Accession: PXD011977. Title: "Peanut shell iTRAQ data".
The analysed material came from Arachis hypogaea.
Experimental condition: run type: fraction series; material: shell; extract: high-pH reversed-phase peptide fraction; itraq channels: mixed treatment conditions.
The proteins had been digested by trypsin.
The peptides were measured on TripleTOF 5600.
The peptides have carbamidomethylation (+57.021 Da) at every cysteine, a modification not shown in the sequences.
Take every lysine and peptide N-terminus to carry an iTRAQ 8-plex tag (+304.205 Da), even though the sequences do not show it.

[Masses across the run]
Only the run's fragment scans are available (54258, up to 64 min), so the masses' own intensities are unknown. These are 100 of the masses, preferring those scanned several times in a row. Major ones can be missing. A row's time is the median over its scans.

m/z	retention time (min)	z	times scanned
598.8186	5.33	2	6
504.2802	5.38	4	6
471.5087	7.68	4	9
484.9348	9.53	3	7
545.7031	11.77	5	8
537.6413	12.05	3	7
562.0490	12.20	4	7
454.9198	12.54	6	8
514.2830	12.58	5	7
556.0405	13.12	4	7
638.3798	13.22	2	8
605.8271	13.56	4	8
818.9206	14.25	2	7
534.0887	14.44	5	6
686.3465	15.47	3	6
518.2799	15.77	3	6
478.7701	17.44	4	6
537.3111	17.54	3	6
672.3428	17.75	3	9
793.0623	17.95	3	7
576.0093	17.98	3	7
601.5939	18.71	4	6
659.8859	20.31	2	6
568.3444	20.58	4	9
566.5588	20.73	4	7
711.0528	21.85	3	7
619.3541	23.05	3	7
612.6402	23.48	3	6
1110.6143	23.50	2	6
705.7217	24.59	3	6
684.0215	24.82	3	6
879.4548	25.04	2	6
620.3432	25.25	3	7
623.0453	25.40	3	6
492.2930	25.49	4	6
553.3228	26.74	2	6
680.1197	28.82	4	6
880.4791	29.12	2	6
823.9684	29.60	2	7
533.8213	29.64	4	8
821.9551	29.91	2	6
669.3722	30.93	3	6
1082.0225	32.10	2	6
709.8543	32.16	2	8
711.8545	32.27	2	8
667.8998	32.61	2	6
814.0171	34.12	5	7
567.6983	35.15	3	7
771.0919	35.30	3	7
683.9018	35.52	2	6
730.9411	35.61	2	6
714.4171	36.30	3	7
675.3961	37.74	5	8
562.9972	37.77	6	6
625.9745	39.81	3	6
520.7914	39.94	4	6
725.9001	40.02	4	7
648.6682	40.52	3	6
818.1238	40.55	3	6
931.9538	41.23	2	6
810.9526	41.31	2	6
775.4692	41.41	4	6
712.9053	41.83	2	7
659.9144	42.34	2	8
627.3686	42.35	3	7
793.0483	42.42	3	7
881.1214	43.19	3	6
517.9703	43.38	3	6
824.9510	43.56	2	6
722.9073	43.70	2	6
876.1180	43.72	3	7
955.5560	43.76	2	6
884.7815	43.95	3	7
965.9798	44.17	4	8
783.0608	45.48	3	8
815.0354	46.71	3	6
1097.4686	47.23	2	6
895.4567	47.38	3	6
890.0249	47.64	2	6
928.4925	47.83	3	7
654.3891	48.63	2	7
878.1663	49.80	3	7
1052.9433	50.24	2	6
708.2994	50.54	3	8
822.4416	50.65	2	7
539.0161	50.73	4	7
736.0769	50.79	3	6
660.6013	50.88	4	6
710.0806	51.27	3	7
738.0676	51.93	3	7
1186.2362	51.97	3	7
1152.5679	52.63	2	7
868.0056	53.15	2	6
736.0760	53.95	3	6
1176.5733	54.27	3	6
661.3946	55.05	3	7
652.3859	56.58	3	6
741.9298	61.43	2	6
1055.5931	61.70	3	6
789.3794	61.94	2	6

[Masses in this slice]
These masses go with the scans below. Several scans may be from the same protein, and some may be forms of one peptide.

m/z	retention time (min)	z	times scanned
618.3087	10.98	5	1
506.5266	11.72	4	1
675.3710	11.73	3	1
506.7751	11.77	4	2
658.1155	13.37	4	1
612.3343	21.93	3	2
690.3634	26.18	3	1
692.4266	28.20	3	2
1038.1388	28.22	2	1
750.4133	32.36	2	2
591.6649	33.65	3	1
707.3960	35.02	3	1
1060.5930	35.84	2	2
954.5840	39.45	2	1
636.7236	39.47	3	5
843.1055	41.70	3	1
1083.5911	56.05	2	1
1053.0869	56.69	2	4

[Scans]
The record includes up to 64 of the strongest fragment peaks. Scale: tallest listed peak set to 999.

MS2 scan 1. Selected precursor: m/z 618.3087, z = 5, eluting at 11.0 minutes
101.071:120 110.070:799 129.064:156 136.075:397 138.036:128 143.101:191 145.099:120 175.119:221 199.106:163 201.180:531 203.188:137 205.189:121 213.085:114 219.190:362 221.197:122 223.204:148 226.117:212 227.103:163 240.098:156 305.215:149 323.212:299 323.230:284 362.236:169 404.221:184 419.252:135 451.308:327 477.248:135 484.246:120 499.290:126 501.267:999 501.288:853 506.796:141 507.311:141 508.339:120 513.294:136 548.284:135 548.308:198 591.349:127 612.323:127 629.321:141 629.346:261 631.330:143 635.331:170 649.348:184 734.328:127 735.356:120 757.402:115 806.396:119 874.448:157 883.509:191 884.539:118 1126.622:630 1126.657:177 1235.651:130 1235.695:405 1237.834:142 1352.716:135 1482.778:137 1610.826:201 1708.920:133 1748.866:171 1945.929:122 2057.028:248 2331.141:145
Suggested sequence: RFYLAGNPEEEHPETQQQQPQTR - 0.99
Source protein: Conarachin (Q647H1)
Assigned peaks: 101.071 (immonium Q), 110.070 (immonium H), 136.075 (immonium Y), 175.119 (y(1)+), 305.215 (whole tag), 404.221 (y(3)+), 484.246 (y(4)-NH3+), 501.288 (y(4)+), 506.796 (b(6)++), 591.349 (b(2)-NH3+), 612.323 (y(5)-NH3+), 629.346 (y(5)+), 735.356 (y(19)+++), 757.402 (y(6)+), 874.448 (b(12)++), 884.539 (b(4)+), 1126.622 (b(7)+), 1352.716 (b(9)+), 1610.826 (b(11)+), 2057.028 (b(15)-H2O+), 2331.141 (b(17)+)

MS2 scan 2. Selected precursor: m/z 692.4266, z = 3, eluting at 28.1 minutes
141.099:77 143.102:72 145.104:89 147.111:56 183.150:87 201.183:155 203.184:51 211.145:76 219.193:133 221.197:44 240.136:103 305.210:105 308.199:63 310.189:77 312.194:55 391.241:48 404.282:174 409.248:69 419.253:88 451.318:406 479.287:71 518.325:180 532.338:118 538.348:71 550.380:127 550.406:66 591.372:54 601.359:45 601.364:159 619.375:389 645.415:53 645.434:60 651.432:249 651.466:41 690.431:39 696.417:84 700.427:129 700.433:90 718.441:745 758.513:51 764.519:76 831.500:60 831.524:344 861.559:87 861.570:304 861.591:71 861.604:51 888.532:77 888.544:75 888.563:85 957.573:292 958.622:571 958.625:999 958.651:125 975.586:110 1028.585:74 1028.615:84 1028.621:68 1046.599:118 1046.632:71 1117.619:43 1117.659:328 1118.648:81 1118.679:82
Suggested sequence: VNTVLGSAAPPLTVK - 0.99
Source protein: Dolichyl-diphosphooligosaccharide--protein glycosyltransferase subunit 2 (Ahy_A06g027778, A0A445CPR3)
Assigned peaks: 183.150 (int(PL-CO)), 211.145 (int(PL)), 240.136 (int(AAP)), 308.199 (int(PPL)), 312.194 (int(PLT)), 404.282 (b(1)+), 409.248 (int(PPLT)), 451.318 (y(1)+), 518.325 (b(2)+), 550.380 (y(2)+), 591.372 (a(3)+), 601.359 (b(3)-H2O+), 619.375 (b(3)+), 651.432 (y(3)+), 700.427 (b(4)-H2O+), 718.441 (b(4)+), 764.519 (y(4)+), 831.524 (b(5)+), 861.570 (y(5)+), 888.544 (b(6)+), 957.573 (b(7)-H2O+), 958.625 (y(6)+), 975.586 (b(7)+), 1028.615 (b(8)-H2O+), 1117.659 (b(9)+)

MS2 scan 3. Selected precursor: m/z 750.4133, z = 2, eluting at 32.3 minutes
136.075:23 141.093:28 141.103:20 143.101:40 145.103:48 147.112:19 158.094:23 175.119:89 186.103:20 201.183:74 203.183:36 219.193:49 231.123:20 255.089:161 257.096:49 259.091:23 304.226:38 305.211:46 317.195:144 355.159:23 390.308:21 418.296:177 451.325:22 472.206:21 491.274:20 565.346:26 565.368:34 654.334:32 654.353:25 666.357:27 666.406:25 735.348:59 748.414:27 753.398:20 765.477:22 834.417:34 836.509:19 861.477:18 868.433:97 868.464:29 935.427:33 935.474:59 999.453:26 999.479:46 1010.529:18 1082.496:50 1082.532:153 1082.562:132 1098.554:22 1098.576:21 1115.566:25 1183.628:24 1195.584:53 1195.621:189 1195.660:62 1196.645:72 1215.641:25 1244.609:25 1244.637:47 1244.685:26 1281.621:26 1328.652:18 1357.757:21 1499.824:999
Suggested sequence: LFTVATMDAAR - 0.99
Source protein: DNA replication licensing factor MCM5 (Ahy_A01g001332, A0A445EN43)
Assigned peaks: 158.094 (y(1)-NH3+), 175.119 (y(1)+), 305.211 (whole tag), 317.195 (y(3)+), 390.308 (a(1)+), 418.296 (b(1)+), 565.368 (b(2)+), 666.406 (b(3)+), 735.348 (y(7)+), 765.477 (b(4)+), 834.417 (y(8)+), 836.509 (b(5)+), 935.474 (y(9)+), 1082.532 (y(10)+), 1183.628 (b(8)+), 1499.824 (precursor+)

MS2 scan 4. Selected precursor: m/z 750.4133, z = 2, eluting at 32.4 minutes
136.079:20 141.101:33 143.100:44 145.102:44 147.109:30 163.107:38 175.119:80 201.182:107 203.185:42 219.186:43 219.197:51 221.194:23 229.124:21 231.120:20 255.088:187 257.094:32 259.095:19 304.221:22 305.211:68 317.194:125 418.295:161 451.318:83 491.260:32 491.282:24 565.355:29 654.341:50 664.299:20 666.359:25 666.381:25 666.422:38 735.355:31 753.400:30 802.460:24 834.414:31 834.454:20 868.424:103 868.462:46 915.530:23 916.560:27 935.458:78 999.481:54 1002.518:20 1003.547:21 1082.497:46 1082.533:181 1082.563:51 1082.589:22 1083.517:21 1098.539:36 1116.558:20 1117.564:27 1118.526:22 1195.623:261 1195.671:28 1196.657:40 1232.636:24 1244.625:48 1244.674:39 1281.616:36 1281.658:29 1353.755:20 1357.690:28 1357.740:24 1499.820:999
The same precursor as scan 3 and at about the same time. Shared peaks include scan 3's b(2)+, b(3)+, y(1)+, y(3)+, y(7)+, y(8)+, y(9)+ and y(10)+.
Suggested sequence: LFTVATMDAAR - 0.99
Source protein: DNA replication licensing factor MCM5 (Ahy_A01g001332, A0A445EN43)
Assigned peaks: 175.119 (y(1)+), 305.211 (whole tag), 317.194 (y(3)+), 418.295 (b(1)+), 565.355 (b(2)+), 664.299 (y(6)+), 666.422 (b(3)+), 735.355 (y(7)+), 834.414 (y(8)+), 935.458 (y(9)+), 1082.533 (y(10)+), 1499.820 (precursor+)

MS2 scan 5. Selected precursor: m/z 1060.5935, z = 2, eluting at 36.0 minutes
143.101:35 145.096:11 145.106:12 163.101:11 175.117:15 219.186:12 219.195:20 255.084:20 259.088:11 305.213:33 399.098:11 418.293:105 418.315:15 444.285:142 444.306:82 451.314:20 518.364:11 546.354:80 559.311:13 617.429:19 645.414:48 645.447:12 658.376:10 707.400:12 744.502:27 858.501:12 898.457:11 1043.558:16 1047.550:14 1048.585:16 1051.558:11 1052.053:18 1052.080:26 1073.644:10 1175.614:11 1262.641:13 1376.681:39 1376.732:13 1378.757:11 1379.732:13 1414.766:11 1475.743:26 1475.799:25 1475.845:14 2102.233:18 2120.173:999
Suggested sequence: IQVVNSQGNAVFN[Deamidated]GVLR - 0.99
Source protein: Conarachin (Q647H1)
Assigned peaks: 175.117 (y(1)+), 305.213 (whole tag), 418.293 (b(1)+), 444.285 (y(4)+), 518.364 (a(2)+), 546.354 (b(2)+), 559.311 (y(5)+), 617.429 (a(3)+), 645.414 (b(3)+), 744.502 (b(4)+), 1047.550 (y(10)+), 1051.558 (precursor-H2O++), 1052.053 (precursor-H2O++ isotope), 1052.080 (precursor-NH3++), 1073.644 (b(7)+), 1175.614 (y(11)+), 1262.641 (y(12)+), 1376.681 (y(13)+), 1414.766 (b(11)+), 1475.743 (y(14)+), 2120.173 (precursor+)

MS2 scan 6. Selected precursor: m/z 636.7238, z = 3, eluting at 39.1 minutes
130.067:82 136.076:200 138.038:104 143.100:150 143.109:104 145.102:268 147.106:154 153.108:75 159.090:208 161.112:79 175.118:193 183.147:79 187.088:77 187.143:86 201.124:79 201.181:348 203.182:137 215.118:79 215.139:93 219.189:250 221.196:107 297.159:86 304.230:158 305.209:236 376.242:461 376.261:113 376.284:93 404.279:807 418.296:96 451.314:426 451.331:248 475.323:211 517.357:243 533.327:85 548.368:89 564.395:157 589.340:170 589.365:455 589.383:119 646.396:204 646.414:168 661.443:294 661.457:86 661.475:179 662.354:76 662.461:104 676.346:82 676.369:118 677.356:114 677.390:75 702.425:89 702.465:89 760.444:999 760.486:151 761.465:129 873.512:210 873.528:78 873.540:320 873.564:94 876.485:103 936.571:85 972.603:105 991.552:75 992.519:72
Suggested sequence: VLENLVSSTPLK - 0.99
Source protein: Dolichyl-diphosphooligosaccharide--protein glycosyltransferase subunit 2 (Ahy_A06g027778, A0A445CPR3)
Assigned peaks: 305.209 (whole tag), 376.284 (a(1)+), 404.279 (b(1)+), 451.314 (y(1)+), 517.357 (b(2)+), 564.395 (y(2)+), 646.414 (b(3)+), 661.457 (y(3)+), 760.444 (b(4)+), 873.540 (b(5)+), 936.571 (y(6)+), 972.603 (b(6)+)

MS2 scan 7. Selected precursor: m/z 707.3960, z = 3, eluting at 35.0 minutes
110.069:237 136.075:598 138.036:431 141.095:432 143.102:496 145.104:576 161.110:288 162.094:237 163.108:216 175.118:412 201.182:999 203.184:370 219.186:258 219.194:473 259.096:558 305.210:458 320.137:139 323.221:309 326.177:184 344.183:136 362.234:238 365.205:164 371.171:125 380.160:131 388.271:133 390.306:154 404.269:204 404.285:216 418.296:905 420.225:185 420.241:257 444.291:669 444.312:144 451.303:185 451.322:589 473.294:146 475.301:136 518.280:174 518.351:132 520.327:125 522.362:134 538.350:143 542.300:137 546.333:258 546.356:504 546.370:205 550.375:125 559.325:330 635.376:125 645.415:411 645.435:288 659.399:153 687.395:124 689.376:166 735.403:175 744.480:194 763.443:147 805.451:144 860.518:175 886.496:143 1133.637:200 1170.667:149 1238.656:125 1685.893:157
The same neutral mass as scan 5, at another charge. Recurring here: that scan's b(1)+, b(2)+, b(3)+, y(1)+, y(4)+ and y(5)+.
Suggested sequence: IQVVNSQGNAVFN[Deamidated]GVLR - 0.50
Source protein: Conarachin (Q647H1), if the peptide is right
Assigned peaks: 175.118 (y(1)+), 305.210 (whole tag), 390.306 (a(1)+), 418.296 (b(1)+), 444.291 (y(4)+), 518.351 (a(2)+), 542.300 (y(5)-NH3+), 546.356 (b(2)+), 559.325 (y(5)+), 645.415 (b(3)+), 744.480 (b(4)+), 805.451 (y(7)+), 1685.893 (y(16)-NH3+)

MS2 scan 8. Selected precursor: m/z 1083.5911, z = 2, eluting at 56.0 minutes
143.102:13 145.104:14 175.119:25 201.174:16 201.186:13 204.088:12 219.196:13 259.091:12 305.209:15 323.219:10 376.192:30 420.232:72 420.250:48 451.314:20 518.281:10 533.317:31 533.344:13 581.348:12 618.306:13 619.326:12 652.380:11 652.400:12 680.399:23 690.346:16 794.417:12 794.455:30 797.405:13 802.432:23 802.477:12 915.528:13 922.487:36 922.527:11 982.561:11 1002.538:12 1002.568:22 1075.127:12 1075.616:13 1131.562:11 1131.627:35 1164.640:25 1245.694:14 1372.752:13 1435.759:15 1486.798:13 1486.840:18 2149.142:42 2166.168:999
Suggested sequence: DLFNQIESLALLESNR - 0.99
Source protein: Dolichyl-diphosphooligosaccharide--protein glycosyltransferase subunit 2 (Ahy_A06g027778, A0A445CPR3)
Assigned peaks: 175.119 (y(1)+), 376.192 (y(3)+), 420.232 (b(1)+), 533.317 (b(2)+), 652.400 (a(3)+), 680.399 (b(3)+), 802.432 (y(7)+), 915.528 (y(8)+), 922.487 (b(5)+), 1002.568 (y(9)+), 1164.640 (b(7)+), 1372.752 (y(12)+), 1435.759 (b(10)+), 1486.798 (y(13)+), 2166.168 (precursor+)

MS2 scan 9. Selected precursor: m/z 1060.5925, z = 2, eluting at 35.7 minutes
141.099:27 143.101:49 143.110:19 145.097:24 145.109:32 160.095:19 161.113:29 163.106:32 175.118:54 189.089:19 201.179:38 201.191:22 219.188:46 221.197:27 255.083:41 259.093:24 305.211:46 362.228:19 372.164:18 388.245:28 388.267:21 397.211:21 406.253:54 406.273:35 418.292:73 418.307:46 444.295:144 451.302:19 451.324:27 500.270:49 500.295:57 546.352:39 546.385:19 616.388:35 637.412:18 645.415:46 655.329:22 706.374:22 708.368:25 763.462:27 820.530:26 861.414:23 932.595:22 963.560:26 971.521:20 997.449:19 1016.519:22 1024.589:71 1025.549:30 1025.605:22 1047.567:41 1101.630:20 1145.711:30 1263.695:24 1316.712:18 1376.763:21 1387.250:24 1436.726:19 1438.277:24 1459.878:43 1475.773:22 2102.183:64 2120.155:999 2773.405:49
Same precursor as scan 5 and at about the same time. Shared peaks include that scan's b(1)+, b(2)+, b(3)+, y(1)+, y(4)+, y(10)+ and y(14)+.
Suggested sequence: IQVVNSQGNAVFN[Deamidated]GVLR - 0.65
Source protein: Conarachin (Q647H1), if the peptide is right
Assigned peaks: 175.118 (y(1)+), 305.211 (whole tag), 418.292 (b(1)+), 444.295 (y(4)+), 546.352 (b(2)+), 645.415 (b(3)+), 706.374 (y(6)+), 1047.567 (y(10)+), 1475.773 (y(14)+), 2120.155 (precursor+)

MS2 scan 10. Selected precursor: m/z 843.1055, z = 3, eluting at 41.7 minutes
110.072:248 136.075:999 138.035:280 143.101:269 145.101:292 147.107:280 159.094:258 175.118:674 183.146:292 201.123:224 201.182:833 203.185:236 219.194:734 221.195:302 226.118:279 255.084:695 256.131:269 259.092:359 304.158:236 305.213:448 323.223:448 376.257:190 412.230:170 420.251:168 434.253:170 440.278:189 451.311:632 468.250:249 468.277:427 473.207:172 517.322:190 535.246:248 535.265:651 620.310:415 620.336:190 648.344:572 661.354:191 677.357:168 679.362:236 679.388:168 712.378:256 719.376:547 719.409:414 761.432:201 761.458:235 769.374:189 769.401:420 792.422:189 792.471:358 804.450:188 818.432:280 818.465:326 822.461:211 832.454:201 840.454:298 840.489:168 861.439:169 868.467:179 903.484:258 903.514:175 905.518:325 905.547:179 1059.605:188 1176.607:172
Suggested sequence: AEDVVLEEYSFTPIEATPGR - 0.60
Source protein: Autophagy-related protein 13 N-terminal domain-containing protein (Ahy_A07g033058, A0A445C841), if the peptide is right
Assigned peaks: 136.075 (immonium Y), 175.118 (y(1)+), 305.213 (whole tag), 376.257 (b(1)+), 412.230 (y(4)-H2O+), 620.310 (b(3)+), 719.376 (b(4)+), 818.465 (b(5)+), 822.461 (y(8)-H2O+), 840.454 (y(8)+)

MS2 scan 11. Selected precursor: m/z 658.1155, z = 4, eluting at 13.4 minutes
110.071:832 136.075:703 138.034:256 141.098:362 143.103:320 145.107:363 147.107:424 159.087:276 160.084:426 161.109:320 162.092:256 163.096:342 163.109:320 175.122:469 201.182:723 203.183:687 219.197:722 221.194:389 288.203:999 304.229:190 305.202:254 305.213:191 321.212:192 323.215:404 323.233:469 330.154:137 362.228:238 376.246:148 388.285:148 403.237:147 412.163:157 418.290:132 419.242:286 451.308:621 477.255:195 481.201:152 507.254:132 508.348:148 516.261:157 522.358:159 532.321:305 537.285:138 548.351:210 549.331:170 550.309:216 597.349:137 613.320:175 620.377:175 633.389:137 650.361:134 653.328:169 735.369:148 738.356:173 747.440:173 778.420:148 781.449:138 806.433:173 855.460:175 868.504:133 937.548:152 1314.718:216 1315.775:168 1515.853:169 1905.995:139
Suggested sequence: none found

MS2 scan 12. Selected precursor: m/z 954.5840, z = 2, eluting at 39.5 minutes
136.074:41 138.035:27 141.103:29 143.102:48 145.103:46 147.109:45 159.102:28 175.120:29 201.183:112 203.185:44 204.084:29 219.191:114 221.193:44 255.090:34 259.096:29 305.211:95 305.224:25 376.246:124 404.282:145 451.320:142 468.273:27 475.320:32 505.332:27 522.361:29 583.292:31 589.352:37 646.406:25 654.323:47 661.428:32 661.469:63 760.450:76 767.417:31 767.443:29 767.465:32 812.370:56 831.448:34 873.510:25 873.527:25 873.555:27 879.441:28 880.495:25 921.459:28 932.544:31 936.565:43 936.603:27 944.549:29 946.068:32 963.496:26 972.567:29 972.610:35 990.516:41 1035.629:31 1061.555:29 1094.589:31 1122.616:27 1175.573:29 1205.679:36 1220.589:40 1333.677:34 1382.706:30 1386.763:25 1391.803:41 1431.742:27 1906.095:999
The same neutral mass as scan 6, at another charge and at about the same time. The peaks in common include scan 6's b(1)+, b(3)+, b(4)+, b(5)+, b(6)+, y(1)+ and y(6)+.
Suggested sequence: VLENLVSSTPLK - 0.99
Source protein: Dolichyl-diphosphooligosaccharide--protein glycosyltransferase subunit 2 (Ahy_A06g027778, A0A445CPR3)
Assigned peaks: 305.211 (whole tag), 404.282 (b(1)+), 451.320 (y(1)+), 646.406 (b(3)+), 760.450 (b(4)+), 873.527 (b(5)+), 936.565 (y(6)+), 946.068 (precursor-NH3++), 972.610 (b(6)+), 1035.629 (y(7)+), 1391.803 (y(10)+)

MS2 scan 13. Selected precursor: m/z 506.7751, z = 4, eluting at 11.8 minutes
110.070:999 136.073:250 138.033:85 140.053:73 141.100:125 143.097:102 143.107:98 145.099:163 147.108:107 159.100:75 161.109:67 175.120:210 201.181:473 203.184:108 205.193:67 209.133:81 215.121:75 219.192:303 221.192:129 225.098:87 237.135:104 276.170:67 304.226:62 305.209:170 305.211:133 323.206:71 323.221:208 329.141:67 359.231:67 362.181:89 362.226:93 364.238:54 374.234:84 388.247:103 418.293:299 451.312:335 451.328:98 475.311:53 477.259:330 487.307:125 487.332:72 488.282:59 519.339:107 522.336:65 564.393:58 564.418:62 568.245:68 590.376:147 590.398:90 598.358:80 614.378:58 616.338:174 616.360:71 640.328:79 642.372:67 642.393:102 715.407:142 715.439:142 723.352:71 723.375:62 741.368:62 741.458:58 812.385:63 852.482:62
Suggested sequence: LSHVATEEHVQEAIR isolated at M+1 - 0.90
Source protein: DNA replication licensing factor MCM5 (Ahy_A01g001332, A0A445EN43)
Assigned peaks: 110.070 (immonium H), 175.120 (y(1)+), 305.211 (whole tag), 362.226 (b(4)-H2O++), 418.293 (b(1)+), 488.282 (y(4)+), 616.338 (y(5)+), 642.393 (b(3)+), 715.407 (y(6)+), 741.458 (b(4)+), 852.482 (y(7)+)

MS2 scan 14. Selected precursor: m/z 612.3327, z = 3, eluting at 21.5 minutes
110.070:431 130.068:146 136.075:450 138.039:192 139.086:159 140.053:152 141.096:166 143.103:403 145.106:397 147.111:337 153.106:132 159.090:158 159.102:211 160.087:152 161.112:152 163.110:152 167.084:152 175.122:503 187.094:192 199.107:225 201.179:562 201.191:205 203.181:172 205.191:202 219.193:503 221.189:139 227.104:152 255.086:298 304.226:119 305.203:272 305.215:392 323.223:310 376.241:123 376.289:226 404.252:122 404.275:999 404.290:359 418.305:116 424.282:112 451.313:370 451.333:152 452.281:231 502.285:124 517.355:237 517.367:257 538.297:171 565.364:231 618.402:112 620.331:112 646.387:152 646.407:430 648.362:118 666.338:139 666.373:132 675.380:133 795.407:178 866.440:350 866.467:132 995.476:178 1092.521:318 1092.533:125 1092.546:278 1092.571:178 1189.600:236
Suggested sequence: VLEPPEAEQYTVR - 0.99
Source protein: Splicing factor 3A subunit 1 (Ahy_A09g042150, A0A445BEY0)
Assigned peaks: 136.075 (immonium Y), 175.122 (y(1)+), 305.215 (whole tag), 376.289 (a(1)+), 404.275 (b(1)+), 517.367 (b(2)+), 538.297 (y(4)+), 618.402 (a(3)+), 646.407 (b(3)+), 795.407 (y(6)+), 866.440 (y(7)+), 995.476 (y(8)+), 1092.533 (y(9)+), 1189.600 (y(10)+)

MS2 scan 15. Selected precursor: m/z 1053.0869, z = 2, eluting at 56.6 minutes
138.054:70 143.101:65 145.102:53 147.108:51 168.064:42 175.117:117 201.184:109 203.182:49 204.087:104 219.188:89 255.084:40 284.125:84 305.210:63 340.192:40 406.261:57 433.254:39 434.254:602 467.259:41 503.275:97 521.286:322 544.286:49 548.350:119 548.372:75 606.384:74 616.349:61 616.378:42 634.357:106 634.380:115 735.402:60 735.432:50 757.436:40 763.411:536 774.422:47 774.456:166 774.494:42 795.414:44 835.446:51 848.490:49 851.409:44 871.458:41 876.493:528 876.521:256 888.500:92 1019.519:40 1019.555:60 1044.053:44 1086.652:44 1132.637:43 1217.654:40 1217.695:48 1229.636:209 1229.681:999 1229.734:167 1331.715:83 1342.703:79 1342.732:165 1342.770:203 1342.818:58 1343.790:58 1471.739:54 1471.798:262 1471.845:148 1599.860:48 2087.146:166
Suggested sequence: ESIELPLMNPELFLR - 0.99
Source protein: MHD domain-containing protein (Ahy_B06g079866, A0A444YGE5)
Assigned peaks: 175.117 (y(1)+), 305.210 (whole tag), 406.261 (a(1)+), 434.254 (b(1)+), 503.275 (b(2)-H2O+), 521.286 (b(2)+), 548.350 (y(4)+), 606.384 (a(3)+), 616.349 (b(3)-H2O+), 634.380 (b(3)+), 757.436 (y(6)-NH3+), 763.411 (b(4)+), 774.456 (y(6)+), 871.458 (y(7)-NH3+), 876.493 (b(5)+), 888.500 (y(7)+), 1019.519 (y(8)+), 1086.652 (b(7)+), 1132.637 (y(9)+), 1217.695 (b(8)+), 1229.681 (y(10)+), 1331.715 (b(9)+), 1342.770 (y(11)+), 1471.798 (y(12)+)

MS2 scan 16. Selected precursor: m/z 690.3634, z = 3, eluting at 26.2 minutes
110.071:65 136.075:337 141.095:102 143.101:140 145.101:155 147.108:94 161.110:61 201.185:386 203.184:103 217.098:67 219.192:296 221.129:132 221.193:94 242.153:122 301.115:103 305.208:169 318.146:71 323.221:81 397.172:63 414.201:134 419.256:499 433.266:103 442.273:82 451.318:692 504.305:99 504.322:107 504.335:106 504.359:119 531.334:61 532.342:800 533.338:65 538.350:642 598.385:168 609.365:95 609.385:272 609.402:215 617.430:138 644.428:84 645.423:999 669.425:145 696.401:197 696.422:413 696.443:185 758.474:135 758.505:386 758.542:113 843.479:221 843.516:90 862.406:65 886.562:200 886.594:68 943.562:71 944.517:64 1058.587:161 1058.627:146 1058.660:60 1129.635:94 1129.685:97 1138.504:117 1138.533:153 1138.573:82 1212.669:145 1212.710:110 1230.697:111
Suggested sequence: QAGN[Deamidated]EGFEYVAFK - 0.90
Source protein: Conarachin (Q647H1)
Assigned peaks: 136.075 (immonium Y), 433.266 (b(1)+), 451.318 (y(1)+), 504.305 (b(2)+), 533.338 (a(3)+), 598.385 (y(2)+), 669.425 (y(3)+), 862.406 (b(6)+), 1138.533 (b(8)+)

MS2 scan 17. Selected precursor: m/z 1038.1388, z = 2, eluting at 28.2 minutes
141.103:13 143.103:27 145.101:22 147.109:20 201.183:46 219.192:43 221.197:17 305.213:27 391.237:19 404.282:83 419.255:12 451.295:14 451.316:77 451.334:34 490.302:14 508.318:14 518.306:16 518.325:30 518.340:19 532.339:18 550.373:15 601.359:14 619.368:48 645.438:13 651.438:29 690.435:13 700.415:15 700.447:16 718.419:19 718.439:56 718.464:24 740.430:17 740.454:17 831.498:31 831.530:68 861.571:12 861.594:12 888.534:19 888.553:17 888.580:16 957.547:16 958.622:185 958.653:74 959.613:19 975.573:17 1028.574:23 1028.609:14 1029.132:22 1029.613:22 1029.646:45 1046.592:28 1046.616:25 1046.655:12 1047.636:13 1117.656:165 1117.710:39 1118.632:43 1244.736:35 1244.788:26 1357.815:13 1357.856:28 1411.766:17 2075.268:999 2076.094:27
Same neutral mass as scan 2, in a different charge state and at about the same time. Shared peaks include that scan's b(5)+, b(6)+, b(7)+, b(9)+, y(1)+, y(3)+, y(5)+ and y(6)+.
Suggested sequence: VNTVLGSAAPPLTVK - 0.99
Source protein: Dolichyl-diphosphooligosaccharide--protein glycosyltransferase subunit 2 (Ahy_A06g027778, A0A445CPR3)
Assigned peaks: 305.213 (whole tag), 404.282 (b(1)+), 451.316 (y(1)+), 518.325 (b(2)+), 601.359 (b(3)-H2O+), 619.368 (b(3)+), 651.438 (y(3)+), 718.439 (b(4)+), 831.530 (b(5)+), 861.571 (y(5)+), 888.553 (b(6)+), 958.622 (y(6)+), 975.573 (b(7)+), 1028.609 (b(8)-H2O+), 1029.132 (precursor-H2O++), 1029.613 (precursor-NH3++), 1029.646 (y(7)+), 1046.616 (b(8)+), 1117.656 (b(9)+), 1244.736 (y(10)+), 1357.856 (y(11)+), 2075.268 (precursor+)

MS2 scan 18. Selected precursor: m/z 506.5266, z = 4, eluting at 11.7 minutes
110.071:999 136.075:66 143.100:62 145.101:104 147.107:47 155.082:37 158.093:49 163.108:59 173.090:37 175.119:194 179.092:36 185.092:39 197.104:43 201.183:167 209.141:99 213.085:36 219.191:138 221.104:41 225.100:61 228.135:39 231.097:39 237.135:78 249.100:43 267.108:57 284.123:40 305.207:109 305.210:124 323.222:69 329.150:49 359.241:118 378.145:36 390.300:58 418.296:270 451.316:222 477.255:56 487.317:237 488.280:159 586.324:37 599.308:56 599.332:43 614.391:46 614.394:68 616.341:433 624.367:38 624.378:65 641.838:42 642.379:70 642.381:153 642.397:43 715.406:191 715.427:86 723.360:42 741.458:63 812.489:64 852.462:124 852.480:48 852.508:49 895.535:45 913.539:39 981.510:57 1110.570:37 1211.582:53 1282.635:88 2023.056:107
Suggested sequence: LSHVATEEHVQEAIR - 0.99
Source protein: DNA replication licensing factor MCM5 (Ahy_A01g001332, A0A445EN43)
Assigned peaks: 110.071 (immonium H), 155.082 (int(AT-H2O)), 158.093 (y(1)-NH3+), 173.090 (int(AT)), 175.119 (y(1)+), 197.104 (int(SH-CO)), 209.141 (int(HV-CO)), 213.085 (int(TE-H2O)), 225.100 (int(SH)), 228.135 (int(VQ)), 231.097 (int(TE)), 237.135 (int(HV)), 249.100 (int(EH-H2O)), 267.108 (int(EH)), 305.210 (whole tag), 359.241 (y(3)+), 390.300 (a(1)+), 418.296 (b(1)+), 487.317 (b(2)-H2O+), 488.280 (y(4)+), 586.324 (b(8)++), 599.308 (y(5)-NH3+), 614.394 (a(3)+), 616.341 (y(5)+), 624.378 (b(3)-H2O+), 642.381 (b(3)+), 715.406 (y(6)+), 741.458 (b(4)+), 812.489 (b(5)+), 852.462 (y(7)+), 895.535 (b(6)-H2O+), 913.539 (b(6)+), 981.510 (y(8)+), 1110.570 (y(9)+), 1211.582 (y(10)+), 1282.635 (y(11)+)

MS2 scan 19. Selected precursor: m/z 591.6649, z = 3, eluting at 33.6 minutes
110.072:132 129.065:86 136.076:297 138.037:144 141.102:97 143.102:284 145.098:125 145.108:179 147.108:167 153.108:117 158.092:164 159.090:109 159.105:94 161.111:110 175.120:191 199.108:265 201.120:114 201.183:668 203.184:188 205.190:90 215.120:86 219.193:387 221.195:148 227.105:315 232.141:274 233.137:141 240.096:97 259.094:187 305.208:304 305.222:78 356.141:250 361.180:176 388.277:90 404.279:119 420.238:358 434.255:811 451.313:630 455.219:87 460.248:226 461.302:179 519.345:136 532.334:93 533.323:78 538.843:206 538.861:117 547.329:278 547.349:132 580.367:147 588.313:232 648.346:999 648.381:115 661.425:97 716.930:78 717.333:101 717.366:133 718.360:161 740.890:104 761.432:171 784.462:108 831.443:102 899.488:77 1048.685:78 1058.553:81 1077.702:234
Suggested sequence: DLDLIDGFEK - 0.99
Source protein: DNA replication licensing factor MCM5 (Ahy_A01g001332, A0A445EN43)
Assigned peaks: 420.238 (b(1)+), 451.313 (y(1)+), 533.323 (b(2)+), 580.367 (y(2)+), 648.346 (b(3)+), 761.432 (b(4)+), 784.462 (y(4)+), 899.488 (y(5)+)

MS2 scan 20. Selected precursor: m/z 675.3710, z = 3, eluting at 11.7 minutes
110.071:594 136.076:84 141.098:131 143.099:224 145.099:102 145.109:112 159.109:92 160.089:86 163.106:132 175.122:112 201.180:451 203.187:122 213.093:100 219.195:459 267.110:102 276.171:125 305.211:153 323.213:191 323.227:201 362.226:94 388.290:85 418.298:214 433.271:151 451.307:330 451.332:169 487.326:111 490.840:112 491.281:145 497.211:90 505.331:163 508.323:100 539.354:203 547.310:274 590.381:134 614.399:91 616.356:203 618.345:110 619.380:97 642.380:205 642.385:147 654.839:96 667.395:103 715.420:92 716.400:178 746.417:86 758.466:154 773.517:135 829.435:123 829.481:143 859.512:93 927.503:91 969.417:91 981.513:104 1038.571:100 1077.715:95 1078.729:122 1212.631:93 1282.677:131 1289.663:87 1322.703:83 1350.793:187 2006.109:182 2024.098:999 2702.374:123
Suggested sequence: LSHVATEEHVQEAIR isolated at M+1 - 0.55
Source protein: DNA replication licensing factor MCM5 (Ahy_A01g001332, A0A445EN43), if the peptide is right
Assigned peaks: 110.071 (immonium H), 175.122 (y(1)+), 305.211 (whole tag), 362.226 (b(4)-H2O++), 418.298 (b(1)+), 487.326 (b(2)-H2O+), 505.331 (b(2)+), 614.399 (a(3)+), 642.385 (b(3)+), 654.839 (b(9)++), 715.420 (y(6)+), 981.513 (y(8)+)

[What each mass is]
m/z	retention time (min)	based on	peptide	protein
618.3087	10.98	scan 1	RFYLAGNPEEEHPETQQQQPQTR	Conarachin (Q647H1)
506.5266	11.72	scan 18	LSHVATEEHVQEAIR	DNA replication licensing factor MCM5 (A0A445EN43)
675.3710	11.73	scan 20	LSHVATEEHVQEAIR isolated at M+1 (uncertain)	DNA replication licensing factor MCM5 (A0A445EN43), if the peptide is right
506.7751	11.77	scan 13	LSHVATEEHVQEAIR isolated at M+1	DNA replication licensing factor MCM5 (A0A445EN43)
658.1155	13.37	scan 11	unlabelled	-
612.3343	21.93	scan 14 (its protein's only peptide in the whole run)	VLEPPEAEQYTVR	Splicing factor 3A subunit 1 (A0A445BEY0) (rests on one peptide)
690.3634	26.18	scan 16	QAGN[Deamidated]EGFEYVAFK	Conarachin (Q647H1)
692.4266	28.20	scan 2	VNTVLGSAAPPLTVK	Dolichyl-diphosphooligosaccharide--protein glycosyltransferase subunit 2 (A0A445CPR3)
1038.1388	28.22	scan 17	VNTVLGSAAPPLTVK	Dolichyl-diphosphooligosaccharide--protein glycosyltransferase subunit 2 (A0A445CPR3)
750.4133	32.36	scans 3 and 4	LFTVATMDAAR	DNA replication licensing factor MCM5 (A0A445EN43)
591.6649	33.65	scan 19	DLDLIDGFEK	DNA replication licensing factor MCM5 (A0A445EN43)
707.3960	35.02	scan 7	IQVVNSQGNAVFN[Deamidated]GVLR (uncertain)	Conarachin (Q647H1), if the peptide is right
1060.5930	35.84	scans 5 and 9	IQVVNSQGNAVFN[Deamidated]GVLR	Conarachin (Q647H1)
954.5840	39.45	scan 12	VLENLVSSTPLK	Dolichyl-diphosphooligosaccharide--protein glycosyltransferase subunit 2 (A0A445CPR3)
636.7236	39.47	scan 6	VLENLVSSTPLK	Dolichyl-diphosphooligosaccharide--protein glycosyltransferase subunit 2 (A0A445CPR3)
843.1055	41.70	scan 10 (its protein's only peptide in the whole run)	AEDVVLEEYSFTPIEATPGR (uncertain)	Autophagy-related protein 13 N-terminal domain-containing protein (A0A445C841), if the peptide is right (rests on one peptide)
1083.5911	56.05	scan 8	DLFNQIESLALLESNR	Dolichyl-diphosphooligosaccharide--protein glycosyltransferase subunit 2 (A0A445CPR3)
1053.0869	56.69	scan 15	ESIELPLMNPELFLR	MHD domain-containing protein (A0A444YGE5)

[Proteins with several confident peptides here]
- Scans 1, 5 and 16: 3 peptides of Conarachin (Q647H1). These scans cover residues 196-218, 530-546 and 562-574 of its 662 residues. Scans 7 and 9 may belong here too.
- Scans 2, 6, 8, 12 and 17: 3 peptides of Dolichyl-diphosphooligosaccharide--protein glycosyltransferase subunit 2 (Ahy_A06g027778, A0A445CPR3). These scans cover residues 85-96, 298-313 and 351-365 of its 710 residues.
- Scans 3, 4, 13, 18 and 19: 3 peptides of DNA replication licensing factor MCM5 (Ahy_A01g001332, A0A445EN43). These scans cover residues 532-541 and 2280-2305 of its 2424 residues. Scan 20 may belong here too.